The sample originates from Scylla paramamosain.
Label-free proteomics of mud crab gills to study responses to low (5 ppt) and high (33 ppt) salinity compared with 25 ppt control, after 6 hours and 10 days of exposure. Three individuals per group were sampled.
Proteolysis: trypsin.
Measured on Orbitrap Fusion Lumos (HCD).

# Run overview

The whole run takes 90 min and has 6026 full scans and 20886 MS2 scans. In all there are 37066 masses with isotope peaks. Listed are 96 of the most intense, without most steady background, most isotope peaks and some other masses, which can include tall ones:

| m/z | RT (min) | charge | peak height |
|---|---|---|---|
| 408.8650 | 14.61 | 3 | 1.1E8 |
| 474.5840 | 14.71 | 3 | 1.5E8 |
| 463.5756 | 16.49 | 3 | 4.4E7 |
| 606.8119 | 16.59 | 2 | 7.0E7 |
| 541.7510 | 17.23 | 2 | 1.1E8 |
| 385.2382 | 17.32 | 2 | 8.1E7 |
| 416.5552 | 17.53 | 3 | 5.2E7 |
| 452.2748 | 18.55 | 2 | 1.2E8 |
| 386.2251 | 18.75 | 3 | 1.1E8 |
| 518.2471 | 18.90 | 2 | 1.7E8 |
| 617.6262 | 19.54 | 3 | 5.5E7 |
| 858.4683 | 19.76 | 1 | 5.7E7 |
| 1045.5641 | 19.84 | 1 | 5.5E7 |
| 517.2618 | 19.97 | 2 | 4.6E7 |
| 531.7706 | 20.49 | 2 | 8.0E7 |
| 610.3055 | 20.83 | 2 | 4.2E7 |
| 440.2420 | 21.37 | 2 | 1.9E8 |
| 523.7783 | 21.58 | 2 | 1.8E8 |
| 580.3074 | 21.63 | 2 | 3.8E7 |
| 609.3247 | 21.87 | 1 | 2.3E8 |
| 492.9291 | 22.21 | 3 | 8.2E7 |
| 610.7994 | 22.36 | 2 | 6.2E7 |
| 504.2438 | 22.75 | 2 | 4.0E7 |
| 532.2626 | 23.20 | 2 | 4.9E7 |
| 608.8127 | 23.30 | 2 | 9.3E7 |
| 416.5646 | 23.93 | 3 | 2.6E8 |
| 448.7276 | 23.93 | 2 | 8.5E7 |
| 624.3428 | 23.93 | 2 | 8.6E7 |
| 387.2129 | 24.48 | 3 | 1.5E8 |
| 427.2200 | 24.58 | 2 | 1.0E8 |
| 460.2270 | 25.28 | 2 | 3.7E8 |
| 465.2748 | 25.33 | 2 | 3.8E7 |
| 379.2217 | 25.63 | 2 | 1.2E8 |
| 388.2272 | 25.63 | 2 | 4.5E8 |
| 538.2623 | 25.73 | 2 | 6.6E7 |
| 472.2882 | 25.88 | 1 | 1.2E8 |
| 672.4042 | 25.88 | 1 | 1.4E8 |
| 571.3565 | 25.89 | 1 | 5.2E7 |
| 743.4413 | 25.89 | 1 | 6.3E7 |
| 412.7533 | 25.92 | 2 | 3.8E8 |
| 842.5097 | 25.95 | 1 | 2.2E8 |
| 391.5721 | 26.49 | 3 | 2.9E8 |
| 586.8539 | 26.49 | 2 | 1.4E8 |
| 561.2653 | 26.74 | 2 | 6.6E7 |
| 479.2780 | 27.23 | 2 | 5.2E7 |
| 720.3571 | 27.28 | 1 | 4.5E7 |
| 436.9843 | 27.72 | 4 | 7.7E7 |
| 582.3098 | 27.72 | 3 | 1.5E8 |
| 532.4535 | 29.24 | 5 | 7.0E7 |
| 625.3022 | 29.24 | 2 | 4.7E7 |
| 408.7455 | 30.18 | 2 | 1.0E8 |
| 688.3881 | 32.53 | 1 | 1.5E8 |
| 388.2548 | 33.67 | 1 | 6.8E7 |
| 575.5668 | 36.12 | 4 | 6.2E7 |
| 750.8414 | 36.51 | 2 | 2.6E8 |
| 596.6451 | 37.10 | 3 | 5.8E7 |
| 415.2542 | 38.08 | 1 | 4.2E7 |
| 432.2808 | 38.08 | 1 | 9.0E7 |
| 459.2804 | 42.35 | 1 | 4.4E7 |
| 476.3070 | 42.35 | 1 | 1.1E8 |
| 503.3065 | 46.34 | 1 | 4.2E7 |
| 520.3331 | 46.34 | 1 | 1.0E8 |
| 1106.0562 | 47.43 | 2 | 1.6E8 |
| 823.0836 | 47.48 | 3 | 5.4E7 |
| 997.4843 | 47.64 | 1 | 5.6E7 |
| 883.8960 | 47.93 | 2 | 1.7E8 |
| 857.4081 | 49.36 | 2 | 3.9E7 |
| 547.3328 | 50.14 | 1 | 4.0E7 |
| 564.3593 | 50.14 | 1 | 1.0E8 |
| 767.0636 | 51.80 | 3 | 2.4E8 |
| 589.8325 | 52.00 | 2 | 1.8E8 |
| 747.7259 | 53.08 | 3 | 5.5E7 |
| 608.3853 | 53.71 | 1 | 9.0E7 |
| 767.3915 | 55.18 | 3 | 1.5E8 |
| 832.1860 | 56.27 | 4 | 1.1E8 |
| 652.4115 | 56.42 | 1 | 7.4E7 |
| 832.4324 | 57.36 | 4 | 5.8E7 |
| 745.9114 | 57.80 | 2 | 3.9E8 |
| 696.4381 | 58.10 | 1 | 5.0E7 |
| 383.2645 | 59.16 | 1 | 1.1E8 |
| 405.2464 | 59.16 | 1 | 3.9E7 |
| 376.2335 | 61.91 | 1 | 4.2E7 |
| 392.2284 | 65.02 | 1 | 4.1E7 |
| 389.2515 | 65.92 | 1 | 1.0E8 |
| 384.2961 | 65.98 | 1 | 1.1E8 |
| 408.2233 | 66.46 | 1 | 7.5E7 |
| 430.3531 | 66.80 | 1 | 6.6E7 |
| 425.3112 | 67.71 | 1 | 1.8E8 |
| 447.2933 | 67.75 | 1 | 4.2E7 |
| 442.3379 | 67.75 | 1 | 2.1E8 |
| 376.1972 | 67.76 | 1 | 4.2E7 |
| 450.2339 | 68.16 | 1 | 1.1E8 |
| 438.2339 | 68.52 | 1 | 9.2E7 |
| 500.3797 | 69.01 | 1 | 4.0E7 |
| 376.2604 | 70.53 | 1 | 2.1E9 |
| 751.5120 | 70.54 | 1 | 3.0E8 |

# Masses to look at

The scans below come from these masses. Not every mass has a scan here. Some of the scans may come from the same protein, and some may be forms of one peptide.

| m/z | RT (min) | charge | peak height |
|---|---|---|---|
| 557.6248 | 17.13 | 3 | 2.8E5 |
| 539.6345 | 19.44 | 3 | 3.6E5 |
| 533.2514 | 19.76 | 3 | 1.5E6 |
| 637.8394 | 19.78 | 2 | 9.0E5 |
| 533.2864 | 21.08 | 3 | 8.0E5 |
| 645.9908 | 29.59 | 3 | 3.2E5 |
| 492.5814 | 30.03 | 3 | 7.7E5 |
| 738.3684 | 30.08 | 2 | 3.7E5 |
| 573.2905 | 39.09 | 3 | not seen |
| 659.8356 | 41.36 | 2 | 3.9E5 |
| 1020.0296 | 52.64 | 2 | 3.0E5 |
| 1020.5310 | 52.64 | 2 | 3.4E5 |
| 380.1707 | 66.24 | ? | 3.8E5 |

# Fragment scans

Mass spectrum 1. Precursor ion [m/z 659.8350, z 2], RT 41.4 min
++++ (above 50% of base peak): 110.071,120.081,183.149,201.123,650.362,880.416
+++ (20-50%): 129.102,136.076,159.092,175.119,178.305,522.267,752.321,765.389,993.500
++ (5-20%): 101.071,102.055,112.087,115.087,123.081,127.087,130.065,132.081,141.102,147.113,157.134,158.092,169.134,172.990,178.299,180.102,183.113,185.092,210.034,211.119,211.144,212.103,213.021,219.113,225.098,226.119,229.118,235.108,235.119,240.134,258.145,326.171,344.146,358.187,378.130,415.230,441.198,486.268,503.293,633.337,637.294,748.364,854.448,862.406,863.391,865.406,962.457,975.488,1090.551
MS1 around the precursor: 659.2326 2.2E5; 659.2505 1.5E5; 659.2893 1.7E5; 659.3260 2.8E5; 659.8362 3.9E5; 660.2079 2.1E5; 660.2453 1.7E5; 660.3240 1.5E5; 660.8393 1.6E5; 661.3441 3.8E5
Candidates, best first:
#1 DLPIDDFAREK (99%)
Peak labels: 201.123 -> a2, 183.149 -> int LP-CO, 880.416 -> y7, 650.362 -> y5, 120.081 -> Imm-F, 993.500 -> y8, 765.389 -> y6, 129.102 -> y1-H2O, 522.267 -> b9++, 1090.551 -> y9, 326.171 -> b3, 503.293 -> y4, 211.144 -> int LP, 863.391 -> y7-NH3, 378.130 -> int DDF, 415.230 -> y3-NH3, 441.198 -> int PIDD, 112.087 -> Imm-R-NH3, 229.118 -> b2, 258.145 -> y2-H2O, 633.337 -> y5-NH3, 102.055 -> Imm-E, 748.364 -> y6-NH3, 147.113 -> y1, 862.406 -> y7-H2O, 486.268 -> y4-NH3, 344.146 -> int IDD, 975.488 -> y8-H2O, 219.113 -> int FA

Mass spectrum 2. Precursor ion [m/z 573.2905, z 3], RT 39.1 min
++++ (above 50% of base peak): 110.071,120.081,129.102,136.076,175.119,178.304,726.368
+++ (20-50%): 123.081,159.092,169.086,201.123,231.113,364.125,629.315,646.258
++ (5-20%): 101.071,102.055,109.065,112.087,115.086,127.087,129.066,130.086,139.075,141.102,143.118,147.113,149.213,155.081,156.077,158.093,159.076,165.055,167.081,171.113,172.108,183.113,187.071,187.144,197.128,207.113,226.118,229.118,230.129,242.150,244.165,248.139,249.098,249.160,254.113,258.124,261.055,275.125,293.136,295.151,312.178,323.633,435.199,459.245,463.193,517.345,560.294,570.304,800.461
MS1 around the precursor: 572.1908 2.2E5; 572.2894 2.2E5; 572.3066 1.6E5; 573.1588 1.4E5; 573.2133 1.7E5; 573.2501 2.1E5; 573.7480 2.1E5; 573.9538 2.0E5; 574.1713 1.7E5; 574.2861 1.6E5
Candidates, best first: no confident match

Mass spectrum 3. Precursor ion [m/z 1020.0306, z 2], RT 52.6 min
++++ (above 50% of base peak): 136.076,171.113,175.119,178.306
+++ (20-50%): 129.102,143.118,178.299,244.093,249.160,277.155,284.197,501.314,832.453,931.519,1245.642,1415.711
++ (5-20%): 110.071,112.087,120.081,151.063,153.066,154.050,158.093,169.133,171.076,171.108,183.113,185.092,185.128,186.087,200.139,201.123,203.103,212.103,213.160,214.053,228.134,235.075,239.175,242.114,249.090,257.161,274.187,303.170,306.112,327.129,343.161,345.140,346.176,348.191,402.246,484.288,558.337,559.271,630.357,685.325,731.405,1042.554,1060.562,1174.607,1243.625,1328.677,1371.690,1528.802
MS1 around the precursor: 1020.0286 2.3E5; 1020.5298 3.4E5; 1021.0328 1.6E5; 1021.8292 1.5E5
Candidates, best first:
#1 VALYLSM(ox)ANEVTTENIVR (99%)
Peak labels: 136.076 -> Imm-Y, 171.113 -> b2, 175.119 -> y1, 249.160 -> int LY-CO, 284.197 -> b3, 1415.711 -> y13-CH4SO, 501.314 -> y4, 931.519 -> y8, 277.155 -> int LY, 1245.642 -> y11, 143.118 -> a2, 832.453 -> y7, 244.093 -> int NE, 348.191 -> int ALY, 731.405 -> y6, 158.093 -> y1-NH3, 630.357 -> y5, 1174.607 -> y10, 1060.562 -> y9, 1328.677 -> y12-CH4SO, 1528.802 -> y14-CH4SO, 345.140 -> int TEN, 185.128 -> int AL, 201.123 -> int LS, 235.075 -> int SM(ox), 484.288 -> y4-NH3, 228.134 -> int NI, 185.092 -> int TT-H2O, 200.139 -> int NI-CO, 213.160 -> int IV, 274.187 -> y2, 112.087 -> Imm-R-NH3, 1042.554 -> y9-H2O, 257.161 -> y2-NH3, 327.129 -> int TEN-H2O, 186.087 -> int AN, 183.113 -> int LS-H2O, 203.103 -> int TT, 306.112 -> int SM(ox)A, 343.161 -> int NEV

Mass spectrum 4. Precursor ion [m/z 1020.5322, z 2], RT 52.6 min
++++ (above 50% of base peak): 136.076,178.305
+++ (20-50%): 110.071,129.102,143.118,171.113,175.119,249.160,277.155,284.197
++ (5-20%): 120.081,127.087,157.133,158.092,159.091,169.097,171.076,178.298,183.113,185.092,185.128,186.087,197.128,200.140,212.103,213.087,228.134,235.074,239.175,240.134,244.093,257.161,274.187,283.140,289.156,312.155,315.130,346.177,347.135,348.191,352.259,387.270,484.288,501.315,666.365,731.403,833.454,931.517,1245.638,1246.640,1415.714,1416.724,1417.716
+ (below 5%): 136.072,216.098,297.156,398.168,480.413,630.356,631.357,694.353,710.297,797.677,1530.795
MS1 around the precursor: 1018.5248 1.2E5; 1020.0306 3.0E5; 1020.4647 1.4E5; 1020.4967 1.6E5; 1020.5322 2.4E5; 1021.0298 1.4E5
Candidates, best first:
#1 VALYLSM(ox)ANEVTTENIVR with an M+1 precursor (99%)
Peak labels: 136.076 -> Imm-Y, 175.119 -> y1, 171.113 -> b2, 284.197 -> b3, 143.118 -> a2, 501.315 -> y4, 257.161 -> y2-NH3, 158.092 -> y1-NH3, 348.191 -> int ALY, 315.130 -> int ANE, 1417.716 -> y13-CH4SO iso2, 1246.640 -> y11 iso1, 484.288 -> y4-NH3, 931.517 -> y8, 274.187 -> y2, 1416.724 -> y13-CH4SO iso1, 387.270 -> y3, 1415.714 -> y13-CH4SO, 1245.638 -> y11, 731.403 -> y6, 631.357 -> y5 iso1, 630.356 -> y5

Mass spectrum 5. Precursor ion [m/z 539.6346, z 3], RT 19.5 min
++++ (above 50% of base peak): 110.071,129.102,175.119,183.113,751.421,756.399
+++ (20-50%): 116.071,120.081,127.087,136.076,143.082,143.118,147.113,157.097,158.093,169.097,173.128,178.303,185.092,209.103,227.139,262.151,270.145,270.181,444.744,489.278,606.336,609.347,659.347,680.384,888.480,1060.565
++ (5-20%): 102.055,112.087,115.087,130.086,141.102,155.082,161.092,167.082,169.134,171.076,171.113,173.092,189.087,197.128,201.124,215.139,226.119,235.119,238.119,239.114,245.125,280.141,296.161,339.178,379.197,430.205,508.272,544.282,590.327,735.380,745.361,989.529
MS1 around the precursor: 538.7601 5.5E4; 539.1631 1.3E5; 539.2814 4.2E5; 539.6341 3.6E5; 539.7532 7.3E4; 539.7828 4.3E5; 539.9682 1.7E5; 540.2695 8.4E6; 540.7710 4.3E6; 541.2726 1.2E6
Candidates, best first:
#1 STVGLVATHAAPHTVR (99%)
Peak labels: 175.119 -> y1, 110.071 -> Imm-H, 751.421 -> y7, 609.347 -> y5, 680.384 -> y6, 270.145 -> b3-H2O, 158.093 -> y1-NH3, 888.480 -> y8, 270.181 -> int VGL, 444.744 -> y8++, 1060.565 -> y10, 989.529 -> y9, 171.076 -> b2-H2O, 189.087 -> b2, 161.092 -> a2, 112.087 -> Imm-R-NH3, 280.141 -> int HAA

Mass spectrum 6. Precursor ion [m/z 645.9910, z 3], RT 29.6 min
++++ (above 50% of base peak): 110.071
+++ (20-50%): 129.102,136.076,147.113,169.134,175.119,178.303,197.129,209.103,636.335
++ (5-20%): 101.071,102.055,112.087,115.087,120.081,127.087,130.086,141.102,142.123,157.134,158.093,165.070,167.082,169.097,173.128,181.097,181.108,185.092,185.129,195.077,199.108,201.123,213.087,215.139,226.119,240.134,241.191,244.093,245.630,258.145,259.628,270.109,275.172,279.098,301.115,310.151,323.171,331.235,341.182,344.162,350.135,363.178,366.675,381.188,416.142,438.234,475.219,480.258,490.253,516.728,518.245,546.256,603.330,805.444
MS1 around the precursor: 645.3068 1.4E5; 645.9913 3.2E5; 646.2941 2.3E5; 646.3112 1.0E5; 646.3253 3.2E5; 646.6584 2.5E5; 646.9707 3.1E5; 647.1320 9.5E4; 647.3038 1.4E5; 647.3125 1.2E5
Candidates, best first:
#1 HATAHVN(deam)GQDVPVYDAIK (60%)
Peak labels: 110.071 -> Imm-H, 129.102 -> y1-H2O, 136.076 -> Imm-Y, 209.103 -> b2, 147.113 -> y1, 381.188 -> b4, 475.219 -> int PVYD, 130.086 -> y1-NH3, 518.245 -> b5, 350.135 -> int YDA, 310.151 -> b3, 516.728 -> b10++, 181.108 -> a2, 101.071 -> Imm-Q, 490.253 -> a5, 546.256 -> int PVYDA, 363.178 -> b4-H2O, 366.675 -> b7++, 805.444 -> y7, 259.628 -> b5++, 301.115 -> int N(deam)GQ, 331.235 -> y3, 416.142 -> int N(deam)GQD

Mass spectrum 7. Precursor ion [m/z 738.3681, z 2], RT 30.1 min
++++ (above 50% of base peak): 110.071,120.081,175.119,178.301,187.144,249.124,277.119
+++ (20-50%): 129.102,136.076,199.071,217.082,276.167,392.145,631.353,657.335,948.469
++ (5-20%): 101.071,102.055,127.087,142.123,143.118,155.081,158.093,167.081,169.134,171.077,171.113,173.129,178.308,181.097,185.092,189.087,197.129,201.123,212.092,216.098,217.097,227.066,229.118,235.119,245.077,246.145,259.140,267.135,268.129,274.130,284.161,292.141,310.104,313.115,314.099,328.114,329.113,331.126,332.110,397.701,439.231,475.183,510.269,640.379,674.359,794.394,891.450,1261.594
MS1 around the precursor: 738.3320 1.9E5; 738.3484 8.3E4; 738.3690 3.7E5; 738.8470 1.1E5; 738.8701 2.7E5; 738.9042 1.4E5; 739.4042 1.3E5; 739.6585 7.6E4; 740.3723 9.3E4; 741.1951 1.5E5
Candidates, best first:
#1 TIPTDGPHFAYTR (99%)
Peak labels: 120.081 -> Imm-F, 110.071 -> Imm-H, 187.144 -> a2, 175.119 -> y1, 657.335 -> y5, 948.469 -> y8, 217.082 -> int TD, 136.076 -> Imm-Y, 276.167 -> y2, 199.071 -> int TD-H2O, 794.394 -> y6, 510.269 -> y4, 189.087 -> int TD-CO, 235.119 -> int PH, 127.087 -> int GP-CO, 397.701 -> y6++, 158.093 -> y1-NH3, 197.129 -> b2-H2O, 439.231 -> y3, 1261.594 -> y11, 259.140 -> y2-NH3, 891.450 -> y7, 155.081 -> int GP, 292.141 -> int GPH

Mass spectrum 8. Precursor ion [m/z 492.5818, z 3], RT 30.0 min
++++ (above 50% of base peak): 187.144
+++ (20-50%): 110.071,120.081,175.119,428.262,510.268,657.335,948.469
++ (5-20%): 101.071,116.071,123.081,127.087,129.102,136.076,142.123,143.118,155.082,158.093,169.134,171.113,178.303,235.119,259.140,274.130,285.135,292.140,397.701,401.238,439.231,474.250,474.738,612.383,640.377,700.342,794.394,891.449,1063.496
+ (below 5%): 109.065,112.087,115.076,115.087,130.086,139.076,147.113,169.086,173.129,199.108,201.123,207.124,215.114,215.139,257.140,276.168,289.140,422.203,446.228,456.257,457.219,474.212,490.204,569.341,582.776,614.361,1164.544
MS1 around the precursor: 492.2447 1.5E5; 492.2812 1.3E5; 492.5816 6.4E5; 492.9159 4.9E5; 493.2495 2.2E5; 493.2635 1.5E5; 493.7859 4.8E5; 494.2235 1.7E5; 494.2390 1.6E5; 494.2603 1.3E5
The same neutral mass as scan 7, in a different charge state and at about the same time. Recurring here: that scan's y2, y3, y4, y5, y6, y6++, y7 and y8.
Candidates, best first:
#1 TIPTDGPHFAYTR (99%)
Peak labels: 187.144 -> a2, 657.335 -> y5, 110.071 -> Imm-H, 175.119 -> y1, 510.268 -> y4, 948.469 -> y8, 120.081 -> Imm-F, 794.394 -> y6, 136.076 -> Imm-Y, 171.113 -> int PT-CO, 397.701 -> y6++, 158.093 -> y1-NH3, 127.087 -> int GP-CO, 235.119 -> int PH, 439.231 -> y3, 474.738 -> y8++, 259.140 -> y2-NH3, 292.140 -> int GPH, 891.449 -> y7, 1063.496 -> y9, 155.082 -> int GP, 285.135 -> int HF, 1164.544 -> y10, 215.139 -> b2, 112.087 -> Imm-R-NH3, 257.140 -> int HF-CO, 422.203 -> y3-NH3, 199.108 -> int PT, 207.124 -> int PH-CO, 276.168 -> y2, 582.776 -> y10++, 446.228 -> y7++
Likely also present: IRDAIAHGYFTGR (3+, m/z 492.93): 456.257 -> b4, 569.341 -> b5, 640.377 -> b6, 700.342 -> y6

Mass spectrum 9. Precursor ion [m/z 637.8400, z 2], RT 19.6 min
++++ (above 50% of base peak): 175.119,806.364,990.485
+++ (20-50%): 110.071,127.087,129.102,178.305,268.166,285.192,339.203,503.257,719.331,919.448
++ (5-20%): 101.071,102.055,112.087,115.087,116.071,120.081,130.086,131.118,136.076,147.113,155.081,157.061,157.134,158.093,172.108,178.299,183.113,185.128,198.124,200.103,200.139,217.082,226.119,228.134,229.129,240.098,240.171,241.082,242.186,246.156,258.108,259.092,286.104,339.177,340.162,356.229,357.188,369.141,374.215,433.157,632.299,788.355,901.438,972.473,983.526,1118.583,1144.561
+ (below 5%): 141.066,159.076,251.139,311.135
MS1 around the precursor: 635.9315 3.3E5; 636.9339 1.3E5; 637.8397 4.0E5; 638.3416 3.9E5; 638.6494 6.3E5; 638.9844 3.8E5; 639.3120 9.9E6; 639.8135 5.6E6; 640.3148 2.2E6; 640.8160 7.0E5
Candidates, best first:
#1 (carb)-IKALSSEEQAR (45%)
#2 IK(carb)ALSSEEQAR (45%)
Peak labels (best match): 990.485 -> y9, 806.364 -> y7, 175.119 -> y1, 129.102 -> a1, 919.448 -> y8, 268.166 -> b2-NH3, 285.192 -> b2, 719.331 -> y6, 503.257 -> y4, 339.203 -> b3-NH3, 374.215 -> y3, 158.093 -> y1-NH3, 356.229 -> b3, 200.103 -> int QA, 632.299 -> y5, 102.055 -> Imm-E, 972.473 -> y9-H2O, 157.134 -> int AL-CO, 433.157 -> int SSEE, 240.098 -> int EQ-H2O, 246.156 -> y2, 217.082 -> int SE, 229.129 -> y2-NH3, 185.128 -> int AL, 101.071 -> Imm-Q, 357.188 -> y3-NH3, 1118.583 -> y10, 901.438 -> y8-H2O, 788.355 -> y7-H2O, 258.108 -> int EQ, 112.087 -> Imm-R-NH3, 241.082 -> int EE-H2O, 259.092 -> int EE, 172.108 -> int QA-CO, 200.139 -> int KA

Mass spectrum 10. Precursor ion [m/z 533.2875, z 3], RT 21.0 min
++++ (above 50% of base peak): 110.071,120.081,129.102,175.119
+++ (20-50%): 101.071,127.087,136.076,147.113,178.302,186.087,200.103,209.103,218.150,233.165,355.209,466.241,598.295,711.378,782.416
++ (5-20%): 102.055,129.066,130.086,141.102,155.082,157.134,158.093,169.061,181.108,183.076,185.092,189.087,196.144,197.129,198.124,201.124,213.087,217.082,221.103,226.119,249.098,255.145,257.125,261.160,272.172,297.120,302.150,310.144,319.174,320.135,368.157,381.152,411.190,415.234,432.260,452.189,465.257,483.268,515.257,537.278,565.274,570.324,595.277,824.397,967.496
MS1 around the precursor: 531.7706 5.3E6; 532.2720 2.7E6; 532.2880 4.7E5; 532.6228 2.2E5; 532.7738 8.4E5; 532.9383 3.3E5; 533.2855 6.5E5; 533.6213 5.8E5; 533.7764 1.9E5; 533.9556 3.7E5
Candidates, best first:
#1 IFK(carb)AQGQALDQHAK (90%)
Peak labels: 120.081 -> Imm-F, 110.071 -> Imm-H, 129.102 -> y1-H2O, 233.165 -> a2, 355.209 -> y3, 598.295 -> y5, 101.071 -> Imm-Q, 466.241 -> y4-NH3, 147.113 -> y1, 711.378 -> y6, 782.416 -> y7, 218.150 -> y2, 381.152 -> int DQH, 483.268 -> y4, 257.125 -> int AQG, 261.160 -> b2, 465.257 -> y4-H2O, 130.086 -> y1-NH3, 967.496 -> y9, 432.260 -> b3, 201.124 -> y2-NH3, 452.189 -> int DQHA, 415.234 -> b3-NH3

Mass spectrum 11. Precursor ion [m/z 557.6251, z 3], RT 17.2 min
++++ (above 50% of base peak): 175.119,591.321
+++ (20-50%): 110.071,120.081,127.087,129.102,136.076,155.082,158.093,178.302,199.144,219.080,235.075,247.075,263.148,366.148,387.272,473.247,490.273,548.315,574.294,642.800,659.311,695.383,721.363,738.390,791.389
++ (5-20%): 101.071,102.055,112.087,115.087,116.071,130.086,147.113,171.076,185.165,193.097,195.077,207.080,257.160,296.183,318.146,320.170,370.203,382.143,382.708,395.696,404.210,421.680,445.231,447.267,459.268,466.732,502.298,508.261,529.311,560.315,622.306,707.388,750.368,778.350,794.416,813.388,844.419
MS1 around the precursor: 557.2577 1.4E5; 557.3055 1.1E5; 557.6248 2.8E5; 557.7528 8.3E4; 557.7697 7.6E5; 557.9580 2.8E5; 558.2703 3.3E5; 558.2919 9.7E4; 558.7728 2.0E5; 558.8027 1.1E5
Candidates, best first:
#1 RRPDNQISSDDIVR (90%)
Peak labels: 175.119 -> y1, 263.148 -> b4++, 642.800 -> b11++, 791.389 -> y7, 387.272 -> y3, 158.093 -> y1-NH3, 502.298 -> y4, 101.071 -> Imm-Q, 508.261 -> b4-NH3, 320.170 -> b5++, 112.087 -> Imm-R-NH3, 296.183 -> b2-NH3, 257.160 -> y2-NH3, 622.306 -> b5-NH3, 750.368 -> b6-NH3

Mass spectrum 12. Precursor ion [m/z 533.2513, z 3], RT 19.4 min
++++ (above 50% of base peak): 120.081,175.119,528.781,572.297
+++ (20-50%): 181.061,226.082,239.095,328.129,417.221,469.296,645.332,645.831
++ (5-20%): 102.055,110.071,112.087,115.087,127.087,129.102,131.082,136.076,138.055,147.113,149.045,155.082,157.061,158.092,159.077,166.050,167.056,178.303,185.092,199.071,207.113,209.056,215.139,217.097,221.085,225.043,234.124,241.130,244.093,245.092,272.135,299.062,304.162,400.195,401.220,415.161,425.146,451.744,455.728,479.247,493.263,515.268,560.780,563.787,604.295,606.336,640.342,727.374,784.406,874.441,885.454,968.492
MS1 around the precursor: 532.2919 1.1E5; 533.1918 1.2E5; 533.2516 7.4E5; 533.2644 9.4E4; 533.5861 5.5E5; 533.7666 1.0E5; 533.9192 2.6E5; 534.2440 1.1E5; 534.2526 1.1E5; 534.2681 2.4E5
Candidates, best first:
#1 ENFSAM(ox)TRLDQNR (99%)
Peak labels: 120.081 -> Imm-F, 572.297 -> y10-CH4SO++, 528.781 -> y9-CH4SO++, 175.119 -> y1, 417.221 -> y3, 226.082 -> b2-H2O, 645.332 -> y5, 401.220 -> y6++, 451.744 -> y7++, 102.055 -> a1, 158.092 -> y1-NH3, 885.454 -> y7-NH3, 400.195 -> y3-NH3, 112.087 -> Imm-R-NH3, 784.406 -> y6-NH3, 244.093 -> b2, 272.135 -> y2-NH3, 604.295 -> y10++, 560.780 -> y9++

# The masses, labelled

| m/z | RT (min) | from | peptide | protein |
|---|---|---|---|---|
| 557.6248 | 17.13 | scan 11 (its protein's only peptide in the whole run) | RRPDNQISSDDIVR | Vacuolar-sorting protein SNF8 (A0AAW0T570) (rests on one peptide) |
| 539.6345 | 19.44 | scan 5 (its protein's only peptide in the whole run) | STVGLVATHAAPHTVR | Uncharacterized protein (A0AAW0UVL7) (rests on one peptide) |
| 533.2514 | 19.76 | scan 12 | ENFSAM(ox)TRLDQNR | Malate dehydrogenase (A0AAW0TZ56) |
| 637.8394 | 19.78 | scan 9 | (carb)-IKALSSEEQAR (site uncertain) | 5-formyltetrahydrofolate cyclo-ligase (A0AAW0U7E7) |
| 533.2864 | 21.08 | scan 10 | IFK(carb)AQGQALDQHAK | Malate dehydrogenase (A0AAW0TZ56) |
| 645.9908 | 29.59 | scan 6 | HATAHVN(deam)GQDVPVYDAIK (uncertain) | Malate dehydrogenase (A0AAW0TZ56), if the peptide is right |
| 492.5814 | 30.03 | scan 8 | TIPTDGPHFAYTR | aldehyde dehydrogenase (NAD(+)) (A0AAW0SVM7) |
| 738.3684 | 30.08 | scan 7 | TIPTDGPHFAYTR | aldehyde dehydrogenase (NAD(+)) (A0AAW0SVM7) |
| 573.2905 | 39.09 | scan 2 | not assigned | - |
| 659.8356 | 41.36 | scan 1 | DLPIDDFAREK | Malate dehydrogenase (A0AAW0TZ56) |
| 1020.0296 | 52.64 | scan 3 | VALYLSM(ox)ANEVTTENIVR | 5-formyltetrahydrofolate cyclo-ligase (A0AAW0U7E7) |
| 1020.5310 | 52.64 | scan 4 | VALYLSM(ox)ANEVTTENIVR with an M+1 precursor | 5-formyltetrahydrofolate cyclo-ligase (A0AAW0U7E7) |
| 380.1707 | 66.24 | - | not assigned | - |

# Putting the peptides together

- Scans 1, 10 and 12: 3 peptides of Malate dehydrogenase (O3P69_013232, A0AAW0TZ56). These scans cover residues 108-121, 150-162 and 301-311 of its 332 residues. Scan 6 may belong here too.
- Scans 3, 4 and 9: 2 peptides of 5-formyltetrahydrofolate cyclo-ligase (O3P69_005630, A0AAW0U7E7). These scans cover residues 19-29 and 50-67 of its 99 residues.